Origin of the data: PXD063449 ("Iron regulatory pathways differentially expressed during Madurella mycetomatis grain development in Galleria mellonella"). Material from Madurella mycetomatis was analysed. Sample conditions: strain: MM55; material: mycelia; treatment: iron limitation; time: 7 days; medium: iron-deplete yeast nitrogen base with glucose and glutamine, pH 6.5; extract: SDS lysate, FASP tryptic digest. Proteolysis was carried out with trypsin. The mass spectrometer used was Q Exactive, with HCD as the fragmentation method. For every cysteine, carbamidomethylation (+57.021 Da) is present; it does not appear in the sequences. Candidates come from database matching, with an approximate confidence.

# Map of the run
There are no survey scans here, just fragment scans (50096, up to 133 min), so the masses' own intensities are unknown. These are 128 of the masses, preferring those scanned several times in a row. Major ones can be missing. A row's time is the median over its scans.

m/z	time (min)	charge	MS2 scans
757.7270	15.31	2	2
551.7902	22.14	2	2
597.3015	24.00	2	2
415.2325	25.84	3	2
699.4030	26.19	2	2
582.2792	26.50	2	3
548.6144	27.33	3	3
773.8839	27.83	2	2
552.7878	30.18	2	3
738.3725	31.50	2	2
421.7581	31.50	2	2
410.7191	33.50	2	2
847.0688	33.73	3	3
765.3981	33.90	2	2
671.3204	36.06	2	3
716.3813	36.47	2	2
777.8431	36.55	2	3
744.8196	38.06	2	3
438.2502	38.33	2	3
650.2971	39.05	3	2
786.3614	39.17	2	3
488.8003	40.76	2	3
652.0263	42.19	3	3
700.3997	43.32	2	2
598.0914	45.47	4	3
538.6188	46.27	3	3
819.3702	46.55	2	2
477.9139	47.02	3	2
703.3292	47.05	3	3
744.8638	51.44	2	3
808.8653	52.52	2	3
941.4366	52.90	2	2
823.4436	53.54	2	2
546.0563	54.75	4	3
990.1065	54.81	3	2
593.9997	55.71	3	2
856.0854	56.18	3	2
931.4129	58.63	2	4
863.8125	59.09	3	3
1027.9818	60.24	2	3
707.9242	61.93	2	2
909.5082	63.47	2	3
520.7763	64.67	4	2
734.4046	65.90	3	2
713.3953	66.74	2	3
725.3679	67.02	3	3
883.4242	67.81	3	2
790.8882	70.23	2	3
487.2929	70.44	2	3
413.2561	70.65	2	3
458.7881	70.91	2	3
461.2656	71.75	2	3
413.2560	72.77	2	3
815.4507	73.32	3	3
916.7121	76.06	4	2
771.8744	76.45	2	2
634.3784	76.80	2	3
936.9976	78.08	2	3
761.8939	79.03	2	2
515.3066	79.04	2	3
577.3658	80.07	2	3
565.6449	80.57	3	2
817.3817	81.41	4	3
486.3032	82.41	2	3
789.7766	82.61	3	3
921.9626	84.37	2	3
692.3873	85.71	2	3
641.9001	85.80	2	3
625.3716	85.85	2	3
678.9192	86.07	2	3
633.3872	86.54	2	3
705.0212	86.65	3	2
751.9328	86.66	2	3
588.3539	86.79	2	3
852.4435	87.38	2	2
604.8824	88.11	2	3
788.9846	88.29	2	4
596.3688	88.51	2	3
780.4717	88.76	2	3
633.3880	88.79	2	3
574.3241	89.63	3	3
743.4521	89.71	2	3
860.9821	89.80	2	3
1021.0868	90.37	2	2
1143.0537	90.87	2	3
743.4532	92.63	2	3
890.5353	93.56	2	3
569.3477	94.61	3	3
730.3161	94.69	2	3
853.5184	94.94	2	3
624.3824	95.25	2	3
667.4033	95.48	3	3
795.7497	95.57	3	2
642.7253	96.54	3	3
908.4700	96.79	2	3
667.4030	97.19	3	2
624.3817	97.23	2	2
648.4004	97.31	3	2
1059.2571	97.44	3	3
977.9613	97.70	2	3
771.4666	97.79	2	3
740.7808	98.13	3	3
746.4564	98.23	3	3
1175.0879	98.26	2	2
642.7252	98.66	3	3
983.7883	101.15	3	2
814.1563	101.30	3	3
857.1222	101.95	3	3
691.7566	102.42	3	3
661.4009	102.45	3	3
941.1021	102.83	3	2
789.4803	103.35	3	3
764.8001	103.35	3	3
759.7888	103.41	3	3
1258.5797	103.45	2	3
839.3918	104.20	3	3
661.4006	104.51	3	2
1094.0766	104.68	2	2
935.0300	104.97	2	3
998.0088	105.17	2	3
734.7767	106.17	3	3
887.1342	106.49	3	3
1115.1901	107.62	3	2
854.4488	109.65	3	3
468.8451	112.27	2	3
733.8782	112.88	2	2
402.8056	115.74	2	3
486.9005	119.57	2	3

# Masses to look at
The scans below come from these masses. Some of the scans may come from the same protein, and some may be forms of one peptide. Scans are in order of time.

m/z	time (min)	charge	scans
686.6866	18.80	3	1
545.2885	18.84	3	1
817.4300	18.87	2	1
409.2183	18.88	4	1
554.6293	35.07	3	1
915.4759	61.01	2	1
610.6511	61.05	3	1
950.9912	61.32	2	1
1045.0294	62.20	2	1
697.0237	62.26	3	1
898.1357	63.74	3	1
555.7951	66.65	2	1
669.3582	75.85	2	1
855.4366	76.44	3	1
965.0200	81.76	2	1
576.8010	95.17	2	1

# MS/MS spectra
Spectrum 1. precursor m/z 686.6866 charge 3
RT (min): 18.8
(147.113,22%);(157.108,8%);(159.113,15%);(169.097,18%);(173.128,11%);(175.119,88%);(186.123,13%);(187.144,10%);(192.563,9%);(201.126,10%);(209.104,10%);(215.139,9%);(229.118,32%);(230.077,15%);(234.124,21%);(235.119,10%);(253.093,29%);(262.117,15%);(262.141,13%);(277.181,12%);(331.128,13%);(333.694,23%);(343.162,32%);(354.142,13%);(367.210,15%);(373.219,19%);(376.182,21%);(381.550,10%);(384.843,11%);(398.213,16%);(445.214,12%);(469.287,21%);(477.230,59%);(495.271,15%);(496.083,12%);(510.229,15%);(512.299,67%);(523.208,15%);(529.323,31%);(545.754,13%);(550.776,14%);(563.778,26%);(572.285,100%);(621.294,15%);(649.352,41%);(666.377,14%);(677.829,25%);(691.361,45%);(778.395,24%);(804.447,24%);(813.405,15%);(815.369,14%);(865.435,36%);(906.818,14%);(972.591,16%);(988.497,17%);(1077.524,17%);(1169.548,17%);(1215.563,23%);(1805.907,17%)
Sequence: VSAHDKGTGKGESITITNDK
Probability correct: 90%
Next best: none
Marked peaks: 147.113 y1; 262.141 y2; 376.182 y3; 477.230 y4; 691.361 y6; 804.447 y7; 1077.524 y10; 510.229 b5; 169.097 b2-18; 621.294 b6-17; 778.395 b8-18; 159.113 a2

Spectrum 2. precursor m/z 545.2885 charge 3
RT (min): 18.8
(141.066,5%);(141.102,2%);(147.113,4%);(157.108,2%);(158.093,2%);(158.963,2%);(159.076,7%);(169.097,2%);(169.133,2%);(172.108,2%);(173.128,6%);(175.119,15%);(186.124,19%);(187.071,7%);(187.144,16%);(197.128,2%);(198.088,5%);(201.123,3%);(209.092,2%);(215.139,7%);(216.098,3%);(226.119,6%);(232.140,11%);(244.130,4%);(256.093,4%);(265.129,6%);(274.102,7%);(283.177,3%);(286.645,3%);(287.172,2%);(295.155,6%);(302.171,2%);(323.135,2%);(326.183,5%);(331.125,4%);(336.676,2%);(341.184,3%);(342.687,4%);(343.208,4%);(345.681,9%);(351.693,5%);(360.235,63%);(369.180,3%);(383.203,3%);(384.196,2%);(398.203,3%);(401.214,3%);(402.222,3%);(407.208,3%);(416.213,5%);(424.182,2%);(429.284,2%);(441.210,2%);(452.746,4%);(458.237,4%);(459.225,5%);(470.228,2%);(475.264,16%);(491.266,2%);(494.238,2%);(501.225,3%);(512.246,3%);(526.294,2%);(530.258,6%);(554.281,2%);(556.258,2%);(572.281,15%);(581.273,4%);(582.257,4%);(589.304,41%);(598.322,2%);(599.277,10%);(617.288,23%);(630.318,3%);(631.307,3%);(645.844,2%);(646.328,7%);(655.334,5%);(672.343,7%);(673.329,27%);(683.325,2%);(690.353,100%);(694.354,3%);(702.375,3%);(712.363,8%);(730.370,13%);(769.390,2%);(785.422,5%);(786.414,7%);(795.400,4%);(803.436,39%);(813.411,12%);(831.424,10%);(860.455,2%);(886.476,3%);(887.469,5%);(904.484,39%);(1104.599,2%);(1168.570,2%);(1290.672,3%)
Sequence: GTGKGESITITNDKGR
Probability correct: 99%
Next best: none
Marked peaks: 175.119 y1; 232.140 y2; 360.235 y3; 475.264 y4; 589.304 y5; 295.155 y5^2; 690.353 y6; 345.681 y6^2; 803.436 y7; 402.222 y7^2; 904.484 y8; 452.746 y8^2; 1104.599 y10; 1290.672 y12; 159.076 b2; 216.098 b3; 401.214 b5; 530.258 b6; 617.288 b7; 730.370 b8; 831.424 b9; 416.213 b9^2; 157.108 y1-18; 158.093 y1-17; 343.208 y3-17; 172.108 y3-17^2; 458.237 y4-17; 572.281 y5-17; 286.645 y5-17^2; 672.343 y6-18; 673.329 y6-17; 336.676 y6-18^2; 785.422 y7-18; 786.414 y7-17; 886.476 y8-18; 141.066 b2-18; 198.088 b3-18; 326.183 b4-18; 383.203 b5-18; 512.246 b6-18; 599.277 b7-18; 712.363 b8-18; 813.411 b9-18; 407.208 b9-18^2; 702.375 a8; 173.128 internal SI-28; 186.124 internal GK; 187.071 internal GE; 187.144 internal IT-28; 197.128 internal IT-18; 201.123 internal SI; 215.139 internal IT; 244.130 internal DK; 256.093 internal GES-18; 274.102 internal GES; 287.172 internal TGK; 302.171 internal SIT; 331.125 internal TND

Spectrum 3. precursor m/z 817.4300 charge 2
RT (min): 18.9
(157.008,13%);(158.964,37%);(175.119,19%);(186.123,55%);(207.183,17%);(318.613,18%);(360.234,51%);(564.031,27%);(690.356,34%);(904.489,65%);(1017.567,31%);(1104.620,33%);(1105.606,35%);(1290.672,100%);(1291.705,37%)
The same neutral mass as scan 2, in a different charge state and at about the same time. Recurring here: that scan's y1, y3, y6, y8, y10 and y12.
Sequence: GTGKGESITITNDKGR
Probability correct: 90%
Next best: none
Marked peaks: 175.119 y1; 360.234 y3; 690.356 y6; 904.489 y8; 1017.567 y9; 1104.620 y10; 1290.672 y12; 186.123 internal GK

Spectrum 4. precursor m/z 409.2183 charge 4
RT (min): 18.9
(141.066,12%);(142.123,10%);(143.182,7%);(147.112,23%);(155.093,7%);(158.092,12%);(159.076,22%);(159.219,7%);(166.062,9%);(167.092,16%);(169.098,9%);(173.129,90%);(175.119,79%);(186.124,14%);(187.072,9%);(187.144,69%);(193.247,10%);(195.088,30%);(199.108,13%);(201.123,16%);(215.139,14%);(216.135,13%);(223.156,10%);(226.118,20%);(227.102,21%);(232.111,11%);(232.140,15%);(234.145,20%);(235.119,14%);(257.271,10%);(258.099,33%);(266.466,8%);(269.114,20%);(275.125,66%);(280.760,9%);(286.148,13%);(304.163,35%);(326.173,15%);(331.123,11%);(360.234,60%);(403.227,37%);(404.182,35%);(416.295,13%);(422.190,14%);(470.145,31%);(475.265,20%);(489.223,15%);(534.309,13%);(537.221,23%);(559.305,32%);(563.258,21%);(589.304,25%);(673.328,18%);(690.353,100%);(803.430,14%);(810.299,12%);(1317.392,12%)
Same neutral mass as scan 2, in a different charge state and at about the same time. The peaks in common include that scan's b2, y1, y2, y3, y4, y5, y6 and y7.
Sequence: GTGKGESITITNDKGR
Probability correct: 99%
Next best: none
Marked peaks: 175.119 y1; 232.140 y2; 360.234 y3; 475.265 y4; 589.304 y5; 690.353 y6; 803.430 y7; 159.076 b2; 158.092 y1-17; 286.148 y5-18^2; 673.328 y6-17; 141.066 b2-18; 331.123 internal TND
Probably co-isolated: HHFDECVER/3 at m/z 410.18, with 275.125 b2; 304.163 y2; 403.227 y3; 422.190 b3; 537.221 b4; 563.258 y4

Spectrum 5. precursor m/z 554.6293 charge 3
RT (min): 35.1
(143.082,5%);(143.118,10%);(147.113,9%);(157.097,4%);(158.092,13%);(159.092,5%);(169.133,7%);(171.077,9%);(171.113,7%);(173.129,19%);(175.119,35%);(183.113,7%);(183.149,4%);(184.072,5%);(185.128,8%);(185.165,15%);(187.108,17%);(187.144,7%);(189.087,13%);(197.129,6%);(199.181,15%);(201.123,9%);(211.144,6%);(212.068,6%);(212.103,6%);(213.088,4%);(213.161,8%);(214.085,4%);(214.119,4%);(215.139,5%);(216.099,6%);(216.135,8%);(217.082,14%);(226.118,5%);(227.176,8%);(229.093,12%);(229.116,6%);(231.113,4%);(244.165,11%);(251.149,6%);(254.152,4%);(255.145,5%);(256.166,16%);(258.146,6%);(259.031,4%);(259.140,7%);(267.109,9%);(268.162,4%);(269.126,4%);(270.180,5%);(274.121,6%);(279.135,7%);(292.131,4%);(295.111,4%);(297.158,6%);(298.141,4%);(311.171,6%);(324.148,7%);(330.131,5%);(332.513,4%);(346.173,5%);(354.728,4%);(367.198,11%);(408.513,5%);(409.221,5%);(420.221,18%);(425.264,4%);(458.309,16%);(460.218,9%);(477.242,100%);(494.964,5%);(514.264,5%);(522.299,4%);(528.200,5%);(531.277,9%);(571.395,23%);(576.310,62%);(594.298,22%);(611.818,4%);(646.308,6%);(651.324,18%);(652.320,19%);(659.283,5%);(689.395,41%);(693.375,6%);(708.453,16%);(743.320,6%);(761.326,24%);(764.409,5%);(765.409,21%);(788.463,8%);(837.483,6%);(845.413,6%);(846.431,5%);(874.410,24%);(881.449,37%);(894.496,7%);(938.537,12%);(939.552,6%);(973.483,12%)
Sequence: SKSEVDDIVLVGGSTR
Probability correct: 99%
Next best: none
Marked peaks: 175.119 y1; 420.221 y4; 477.242 y5; 576.310 y6; 689.395 y7; 788.463 y8; 216.135 b2; 531.277 b5; 646.308 b6; 761.326 b7; 874.410 b8; 973.483 b9; 158.092 y1-17; 259.140 y2-17; 346.173 y3-17; 460.218 y5-17; 143.082 b3-18^2; 743.320 b7-18; 214.119 internal VGG; 270.180 internal LVG; 330.131 internal VDD

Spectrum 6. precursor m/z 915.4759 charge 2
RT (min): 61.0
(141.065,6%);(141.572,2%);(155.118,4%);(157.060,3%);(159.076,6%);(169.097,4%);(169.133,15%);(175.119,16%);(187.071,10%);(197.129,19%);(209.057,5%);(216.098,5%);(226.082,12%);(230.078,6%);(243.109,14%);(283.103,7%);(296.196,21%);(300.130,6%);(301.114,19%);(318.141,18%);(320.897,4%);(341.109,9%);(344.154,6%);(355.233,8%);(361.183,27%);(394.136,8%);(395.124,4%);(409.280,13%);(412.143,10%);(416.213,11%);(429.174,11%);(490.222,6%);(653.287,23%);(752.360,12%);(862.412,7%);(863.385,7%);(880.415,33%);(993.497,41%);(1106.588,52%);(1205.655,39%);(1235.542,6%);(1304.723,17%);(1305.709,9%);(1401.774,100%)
Sequence: ADNQPVVLIQVYEGER
Probability correct: 99%
Next best: none
Marked peaks: 175.119 y1; 361.183 y3; 490.222 y4; 653.287 y5; 752.360 y6; 880.415 y7; 993.497 y8; 1106.588 y9; 1205.655 y10; 1304.723 y11; 1401.774 y12; 187.071 b2; 301.114 b3; 429.174 b4; 344.154 y3-17; 862.412 y7-18; 863.385 y7-17; 283.103 b3-18; 412.143 b4-17; 159.076 a2; 169.133 internal PV-28; 197.129 internal PV; 230.078 internal DN; 243.109 internal NQ; 296.196 internal PVV; 355.233 internal LIQ; 409.280 internal PVVL

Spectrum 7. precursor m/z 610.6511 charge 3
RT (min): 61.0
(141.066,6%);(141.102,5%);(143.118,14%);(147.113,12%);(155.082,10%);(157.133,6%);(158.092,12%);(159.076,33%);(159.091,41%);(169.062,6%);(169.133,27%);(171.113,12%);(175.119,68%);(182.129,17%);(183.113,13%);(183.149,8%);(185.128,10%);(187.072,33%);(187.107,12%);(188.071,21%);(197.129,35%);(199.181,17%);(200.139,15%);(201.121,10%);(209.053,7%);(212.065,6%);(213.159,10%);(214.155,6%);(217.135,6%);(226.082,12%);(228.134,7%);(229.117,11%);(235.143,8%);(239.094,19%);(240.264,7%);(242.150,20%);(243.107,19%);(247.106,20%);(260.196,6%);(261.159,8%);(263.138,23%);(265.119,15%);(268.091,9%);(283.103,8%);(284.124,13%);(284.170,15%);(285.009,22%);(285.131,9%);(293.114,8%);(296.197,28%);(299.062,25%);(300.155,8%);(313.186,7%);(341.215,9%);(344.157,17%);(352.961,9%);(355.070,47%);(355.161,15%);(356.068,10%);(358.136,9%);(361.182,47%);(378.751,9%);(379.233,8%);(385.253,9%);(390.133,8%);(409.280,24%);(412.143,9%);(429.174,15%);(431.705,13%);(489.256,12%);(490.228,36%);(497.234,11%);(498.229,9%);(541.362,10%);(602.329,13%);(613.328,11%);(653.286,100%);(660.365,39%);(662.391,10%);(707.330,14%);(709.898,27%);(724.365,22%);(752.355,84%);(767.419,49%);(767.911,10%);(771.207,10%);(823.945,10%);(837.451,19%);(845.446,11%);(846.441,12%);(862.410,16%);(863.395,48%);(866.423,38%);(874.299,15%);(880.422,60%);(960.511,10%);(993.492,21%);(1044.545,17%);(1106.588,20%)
The same neutral mass as scan 6, in a different charge state and at about the same time. The peaks in common include that scan's y1, y3, y4, y5, y6, y7, y8 and y9.
Sequence: ADNQPVVLIQVYEGER
Probability correct: 99%
Next best: none
Marked peaks: 175.119 y1; 361.182 y3; 490.228 y4; 653.286 y5; 752.355 y6; 880.422 y7; 993.492 y8; 1106.588 y9; 187.072 b2; 429.174 b4; 724.365 b7; 837.451 b8; 158.092 y1-17; 344.157 y3-17; 862.410 y7-18; 863.395 y7-17; 431.705 y7-18^2; 169.062 b2-18; 283.103 b3-18; 412.143 b4-17; 707.330 b7-17; 159.076 a2; 296.197 internal PVV; 358.136 internal DNQ; 409.280 internal PVVL

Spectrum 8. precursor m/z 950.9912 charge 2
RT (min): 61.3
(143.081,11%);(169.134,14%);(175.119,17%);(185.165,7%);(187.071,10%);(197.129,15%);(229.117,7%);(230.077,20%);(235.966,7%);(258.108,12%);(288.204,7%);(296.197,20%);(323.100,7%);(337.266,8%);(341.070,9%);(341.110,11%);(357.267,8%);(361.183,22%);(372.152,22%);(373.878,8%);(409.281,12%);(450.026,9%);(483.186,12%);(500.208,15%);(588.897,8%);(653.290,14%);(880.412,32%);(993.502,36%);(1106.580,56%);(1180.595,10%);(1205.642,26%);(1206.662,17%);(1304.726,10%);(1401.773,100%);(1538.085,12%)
Compared with scan 6, the neutral mass is about 71.03 Da heavier. Shared peaks include scan 6's y3, y5, y7, y8, y9, y10, y11 and y12. Moved by the same mass: that scan's b2 to 258.108 (b3 here), b3 to 372.152 (b4 here), b4 to 500.208 (b5 here).
Sequence: AADNQPVVLIQVYEGER
Probability correct: 99%
Next best: none
Marked peaks: 175.119 y1; 361.183 y3; 653.290 y5; 880.412 y7; 993.502 y8; 1106.580 y9; 1205.642 y10; 1304.726 y11; 1401.773 y12; 143.081 b2; 258.108 b3; 372.152 b4; 500.208 b5; 483.186 b5-17; 169.134 internal PV-28; 187.071 internal AD; 197.129 internal PV; 230.077 internal DN; 296.197 internal PVV; 409.281 internal PVVL

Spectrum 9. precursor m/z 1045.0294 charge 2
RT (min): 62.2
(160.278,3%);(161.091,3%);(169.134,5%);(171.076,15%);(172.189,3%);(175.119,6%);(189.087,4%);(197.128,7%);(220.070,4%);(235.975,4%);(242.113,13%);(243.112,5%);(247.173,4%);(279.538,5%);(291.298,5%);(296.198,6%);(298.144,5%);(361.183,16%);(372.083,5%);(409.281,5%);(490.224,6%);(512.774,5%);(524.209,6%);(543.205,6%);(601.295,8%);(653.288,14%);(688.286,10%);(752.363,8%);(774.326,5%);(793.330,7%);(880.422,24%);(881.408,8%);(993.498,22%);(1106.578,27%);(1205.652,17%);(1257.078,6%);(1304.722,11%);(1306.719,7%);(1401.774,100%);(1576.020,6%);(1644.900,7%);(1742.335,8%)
Relative to scan 8, the neutral mass is about 188.08 Da heavier. Shared peaks include scan 8's y3, y5, y7, y8, y9, y10, y11 and y12. Shifted by that mass: that scan's b5 to 688.286 (b7 here).
Sequence: STAADNQPVVLIQVYEGER
Probability correct: 99%
Next best: none
Marked peaks: 175.119 y1; 361.183 y3; 490.224 y4; 653.288 y5; 752.363 y6; 880.422 y7; 993.498 y8; 1106.578 y9; 1205.652 y10; 1304.722 y11; 1401.774 y12; 189.087 b2; 688.286 b7; 171.076 b2-18; 242.113 b3-18; 543.205 b6-17; 161.091 a2; 169.134 internal PV-28; 197.128 internal PV; 296.198 internal PVV; 409.281 internal PVVL

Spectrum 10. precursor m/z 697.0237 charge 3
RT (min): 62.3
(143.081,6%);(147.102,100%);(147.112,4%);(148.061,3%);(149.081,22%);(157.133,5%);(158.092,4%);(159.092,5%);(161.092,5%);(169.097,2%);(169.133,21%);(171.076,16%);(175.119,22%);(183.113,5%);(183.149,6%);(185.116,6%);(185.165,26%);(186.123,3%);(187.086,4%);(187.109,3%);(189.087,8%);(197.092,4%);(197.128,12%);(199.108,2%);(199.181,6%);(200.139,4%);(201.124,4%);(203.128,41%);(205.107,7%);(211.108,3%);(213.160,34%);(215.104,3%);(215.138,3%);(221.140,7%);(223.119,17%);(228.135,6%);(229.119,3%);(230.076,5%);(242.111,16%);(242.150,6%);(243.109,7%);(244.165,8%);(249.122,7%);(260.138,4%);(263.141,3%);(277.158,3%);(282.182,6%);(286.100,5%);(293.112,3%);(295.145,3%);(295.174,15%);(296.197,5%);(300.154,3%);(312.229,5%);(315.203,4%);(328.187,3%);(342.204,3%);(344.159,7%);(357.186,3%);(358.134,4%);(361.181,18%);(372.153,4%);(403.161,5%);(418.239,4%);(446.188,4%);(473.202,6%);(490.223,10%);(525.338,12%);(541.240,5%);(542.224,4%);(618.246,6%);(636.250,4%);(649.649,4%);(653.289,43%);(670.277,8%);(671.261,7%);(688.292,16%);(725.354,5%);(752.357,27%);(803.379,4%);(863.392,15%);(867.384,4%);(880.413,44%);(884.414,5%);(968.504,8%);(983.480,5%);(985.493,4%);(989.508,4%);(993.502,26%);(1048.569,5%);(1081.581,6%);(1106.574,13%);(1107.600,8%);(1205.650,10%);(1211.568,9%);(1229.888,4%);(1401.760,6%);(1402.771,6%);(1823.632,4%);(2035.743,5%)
Same neutral mass as scan 9, in a different charge state and at about the same time. Shared peaks include that scan's y4, y5, y6, y7, y8, y9, y10 and y12.
Sequence: STAADNQPVVLIQVYEGER
Probability correct: 99%
Next best: none
Marked peaks: 175.119 y1; 361.181 y3; 490.223 y4; 653.289 y5; 752.357 y6; 880.413 y7; 993.502 y8; 1106.574 y9; 1205.650 y10; 1401.760 y12; 189.087 b2; 446.188 b5; 688.292 b7; 884.414 b9; 983.480 b10; 158.092 y1-17; 344.159 y3-17; 473.202 y4-17; 863.392 y7-17; 171.076 b2-18; 242.111 b3-18; 542.224 b6-18; 670.277 b7-18; 671.261 b7-17; 867.384 b9-17; 161.092 a2; 296.197 internal PVV; 312.229 internal VVL; 358.134 internal DNQ; 372.153 internal AADN; 1402.771 y12 M+1

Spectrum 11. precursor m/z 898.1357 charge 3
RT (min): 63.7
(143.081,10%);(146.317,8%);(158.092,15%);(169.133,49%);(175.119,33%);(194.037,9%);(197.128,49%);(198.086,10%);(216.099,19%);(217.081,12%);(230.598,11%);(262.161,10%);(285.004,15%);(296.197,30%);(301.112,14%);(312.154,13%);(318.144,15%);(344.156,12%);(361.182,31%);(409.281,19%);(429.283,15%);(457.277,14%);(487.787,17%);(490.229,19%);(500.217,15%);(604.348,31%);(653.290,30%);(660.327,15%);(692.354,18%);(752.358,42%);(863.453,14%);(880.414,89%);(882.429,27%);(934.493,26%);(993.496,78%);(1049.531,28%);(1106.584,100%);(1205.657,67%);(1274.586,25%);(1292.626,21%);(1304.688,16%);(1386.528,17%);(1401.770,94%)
Relative to scan 10, the neutral mass is about 603.34 Da heavier. Shared peaks include scan 10's y4, y5, y6, y7, y8, y9, y10 and y12. Shifted by that mass: scan 10's b5 to 1049.531 (b10 here).
Sequence: KSQIFSTAADNQPVVLIQVYEGER
Probability correct: 99%
Next best: none
Marked peaks: 175.119 y1; 361.182 y3; 490.229 y4; 653.290 y5; 752.358 y6; 880.414 y7; 993.496 y8; 1106.584 y9; 1205.657 y10; 1401.770 y12; 457.277 b4; 604.348 b5; 863.453 b8; 934.493 b9; 1049.531 b10; 158.092 y1-17; 344.156 y3-17; 318.144 y5-18^2; 1274.586 b12-17; 429.283 a4; 143.081 internal AA; 169.133 internal PV-28; 197.128 internal PV; 198.086 internal SQ-18; 216.099 internal SQ; 296.197 internal PVV; 301.112 internal ADN; 409.281 internal PVVL

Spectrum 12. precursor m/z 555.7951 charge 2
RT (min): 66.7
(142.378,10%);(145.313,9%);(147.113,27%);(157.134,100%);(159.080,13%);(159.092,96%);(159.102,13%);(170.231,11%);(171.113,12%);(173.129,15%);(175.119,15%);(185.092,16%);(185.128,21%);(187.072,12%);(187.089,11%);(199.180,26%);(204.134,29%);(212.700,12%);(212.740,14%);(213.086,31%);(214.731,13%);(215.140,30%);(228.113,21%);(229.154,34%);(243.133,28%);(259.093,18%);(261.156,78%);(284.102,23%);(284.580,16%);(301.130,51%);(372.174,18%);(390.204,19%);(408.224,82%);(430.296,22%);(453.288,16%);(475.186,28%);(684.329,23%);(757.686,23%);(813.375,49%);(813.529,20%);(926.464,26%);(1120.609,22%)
Sequence: ALIEEFFGGK
Probability correct: 99%
Next best: none
Marked peaks: 147.113 y1; 204.134 y2; 261.156 y3; 408.224 y4; 684.329 y6; 813.375 y7; 926.464 y8; 185.128 b2; 157.134 a2; 372.174 internal IEE

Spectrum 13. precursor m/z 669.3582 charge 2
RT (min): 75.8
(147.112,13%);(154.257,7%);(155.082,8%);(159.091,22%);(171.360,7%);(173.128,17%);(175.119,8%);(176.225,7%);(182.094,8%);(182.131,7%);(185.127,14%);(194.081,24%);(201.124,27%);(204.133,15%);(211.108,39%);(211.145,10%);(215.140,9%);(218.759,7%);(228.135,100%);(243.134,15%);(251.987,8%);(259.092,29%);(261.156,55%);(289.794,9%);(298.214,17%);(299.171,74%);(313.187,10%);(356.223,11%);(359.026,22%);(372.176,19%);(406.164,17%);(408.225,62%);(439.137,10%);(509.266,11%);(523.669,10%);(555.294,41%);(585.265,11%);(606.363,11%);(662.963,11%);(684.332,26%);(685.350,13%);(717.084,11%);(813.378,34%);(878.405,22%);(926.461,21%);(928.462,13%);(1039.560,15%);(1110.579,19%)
Compared with scan 12, the neutral mass is about 227.13 Da heavier. Recurring here: scan 12's y1, y2, y3, y4, y6, y7 and y8.
Sequence: VQALIEEFFGGK
Probability correct: 99%
Next best: none
Marked peaks: 147.112 y1; 204.133 y2; 261.156 y3; 408.225 y4; 555.294 y5; 684.332 y6; 813.378 y7; 926.461 y8; 1110.579 y10; 228.135 b2; 299.171 b3; 211.108 b2-17; 185.127 internal AL; 215.140 internal IE-28; 243.134 internal IE; 259.092 internal EE; 298.214 internal ALI; 313.187 internal QAL; 372.176 internal IEE; 406.164 internal EEF

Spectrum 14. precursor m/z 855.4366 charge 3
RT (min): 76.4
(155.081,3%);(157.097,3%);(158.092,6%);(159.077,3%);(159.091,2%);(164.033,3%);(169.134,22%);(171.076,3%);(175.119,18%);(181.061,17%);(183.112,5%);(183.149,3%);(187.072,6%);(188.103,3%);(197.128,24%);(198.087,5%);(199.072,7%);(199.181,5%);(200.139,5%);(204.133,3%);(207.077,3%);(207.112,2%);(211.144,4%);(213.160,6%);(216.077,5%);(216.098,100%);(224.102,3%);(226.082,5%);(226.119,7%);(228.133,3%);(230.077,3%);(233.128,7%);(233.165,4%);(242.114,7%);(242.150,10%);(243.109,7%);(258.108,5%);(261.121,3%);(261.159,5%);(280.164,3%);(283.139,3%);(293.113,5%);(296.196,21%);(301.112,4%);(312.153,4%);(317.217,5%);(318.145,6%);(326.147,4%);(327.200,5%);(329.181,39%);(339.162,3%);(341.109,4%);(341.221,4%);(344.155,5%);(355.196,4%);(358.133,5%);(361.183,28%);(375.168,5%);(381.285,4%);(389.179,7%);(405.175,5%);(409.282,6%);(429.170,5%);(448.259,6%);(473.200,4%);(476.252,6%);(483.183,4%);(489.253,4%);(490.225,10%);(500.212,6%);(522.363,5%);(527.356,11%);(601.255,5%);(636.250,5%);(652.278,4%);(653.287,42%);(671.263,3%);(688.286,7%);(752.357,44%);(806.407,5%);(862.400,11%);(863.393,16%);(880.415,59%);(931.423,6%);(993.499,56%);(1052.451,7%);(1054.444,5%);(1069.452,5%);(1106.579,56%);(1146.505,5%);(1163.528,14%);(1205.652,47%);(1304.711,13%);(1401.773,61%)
Against scan 11, this peptide measures about 128.10 Da lighter. Shared peaks include that scan's y4, y5, y6, y7, y8, y9, y10 and y12. Moved by the same mass: that scan's b4 to 329.181 (b3 here), b5 to 476.252 (b4 here), b9 to 806.407 (b8 here).
Sequence: SQIFSTAADNQPVVLIQVYEGER
Probability correct: 99%
Next best: none
Marked peaks: 175.119 y1; 361.183 y3; 490.225 y4; 653.287 y5; 752.357 y6; 880.415 y7; 993.499 y8; 1106.579 y9; 1205.652 y10; 1304.711 y11; 1401.773 y12; 216.098 b2; 329.181 b3; 476.252 b4; 806.407 b8; 1163.528 b11; 158.092 y1-17; 344.155 y3-17; 473.200 y4-17; 318.145 y5-18^2; 862.400 y7-18; 863.393 y7-17; 198.087 b2-18; 199.072 b2-17; 312.153 b3-17; 1146.505 b11-17; 188.103 a2; 448.259 a4; 159.077 internal AD-28; 169.134 internal PV-28; 187.072 internal AD; 197.128 internal PV; 200.139 internal QV-28; 213.160 internal VL; 226.119 internal QP; 228.133 internal QV; 230.077 internal DN; 233.165 internal IF-28; 242.150 internal QI; 243.109 internal NQ; 258.108 internal AAD; 261.159 internal IF; 293.113 internal YE; 296.196 internal PVV; 301.112 internal ADN; 341.221 internal IQV; 358.133 internal DNQ; 409.282 internal PVVL; 429.170 internal ADNQ; 522.363 internal PVVLI

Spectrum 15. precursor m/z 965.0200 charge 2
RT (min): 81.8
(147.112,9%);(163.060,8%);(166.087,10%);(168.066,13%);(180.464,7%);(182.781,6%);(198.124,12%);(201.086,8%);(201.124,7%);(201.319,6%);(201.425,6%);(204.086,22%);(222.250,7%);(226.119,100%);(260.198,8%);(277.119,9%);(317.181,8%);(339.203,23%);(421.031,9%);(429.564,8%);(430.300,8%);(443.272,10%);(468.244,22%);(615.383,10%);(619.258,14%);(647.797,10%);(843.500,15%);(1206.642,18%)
Sequence: GVPQIEVSFELDANGILK
Probability correct: 90%
Next best: none
Marked peaks: 147.112 y1; 260.198 y2; 430.300 y4; 615.383 y6; 843.500 y8; 1206.642 y11

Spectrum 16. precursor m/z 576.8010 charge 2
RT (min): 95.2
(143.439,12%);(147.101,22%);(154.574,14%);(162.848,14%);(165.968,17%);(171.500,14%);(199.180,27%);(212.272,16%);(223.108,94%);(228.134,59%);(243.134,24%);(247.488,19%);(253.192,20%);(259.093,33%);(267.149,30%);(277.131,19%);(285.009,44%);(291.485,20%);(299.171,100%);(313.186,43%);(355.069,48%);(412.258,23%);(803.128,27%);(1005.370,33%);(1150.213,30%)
Compared with scan 13, the neutral mass is about 185.11 Da lighter. Recurring here: scan 13's b2 and b3. Moved by the same mass: scan 13's y4 to 223.108 (y2 here).
Sequence: VQALIEEFFG
Probability correct: 80%
Next best: none
Marked peaks: 223.108 y2; 228.134 b2; 299.171 b3; 412.258 b4; 313.186 internal QAL

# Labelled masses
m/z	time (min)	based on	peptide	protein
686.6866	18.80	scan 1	VSAHDKGTGKGESITITNDK	Endoplasmic reticulum chaperone BiP (A0A150ASS0)
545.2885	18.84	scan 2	GTGKGESITITNDKGR	Endoplasmic reticulum chaperone BiP (A0A150ASS0)
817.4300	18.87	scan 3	GTGKGESITITNDKGR	Endoplasmic reticulum chaperone BiP (A0A150ASS0)
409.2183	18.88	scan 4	GTGKGESITITNDKGR	Endoplasmic reticulum chaperone BiP (A0A150ASS0)
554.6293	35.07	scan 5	SKSEVDDIVLVGGSTR	Endoplasmic reticulum chaperone BiP (A0A150ASS0)
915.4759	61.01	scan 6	ADNQPVVLIQVYEGER	Endoplasmic reticulum chaperone BiP (A0A150ASS0)
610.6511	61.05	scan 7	ADNQPVVLIQVYEGER	Endoplasmic reticulum chaperone BiP (A0A150ASS0)
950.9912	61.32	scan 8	AADNQPVVLIQVYEGER	Endoplasmic reticulum chaperone BiP (A0A150ASS0)
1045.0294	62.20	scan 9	STAADNQPVVLIQVYEGER	Endoplasmic reticulum chaperone BiP (A0A150ASS0)
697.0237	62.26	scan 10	STAADNQPVVLIQVYEGER	Endoplasmic reticulum chaperone BiP (A0A150ASS0)
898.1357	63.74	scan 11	KSQIFSTAADNQPVVLIQVYEGER	Endoplasmic reticulum chaperone BiP (A0A150ASS0)
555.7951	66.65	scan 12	ALIEEFFGGK	Endoplasmic reticulum chaperone BiP (A0A150ASS0)
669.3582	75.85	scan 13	VQALIEEFFGGK	Endoplasmic reticulum chaperone BiP (A0A150ASS0)
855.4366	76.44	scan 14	SQIFSTAADNQPVVLIQVYEGER	Endoplasmic reticulum chaperone BiP (A0A150ASS0)
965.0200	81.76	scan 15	GVPQIEVSFELDANGILK	Endoplasmic reticulum chaperone BiP (A0A150ASS0)
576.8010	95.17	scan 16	VQALIEEFFG (uncertain)	Endoplasmic reticulum chaperone BiP (A0A150ASS0), if the peptide is right

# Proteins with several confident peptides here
- Scans 1, 2, 3, 4, 5, 6, 7, 8, 9, 10, 11, 12, 13, 14 and 15: 11 peptides of Endoplasmic reticulum chaperone BiP (MMYC01_200047, A0A150ASS0). These scans cover residues 361-376, 380-391, 456-479 and 502-541 of its 663 residues. Scan 16 may belong here too.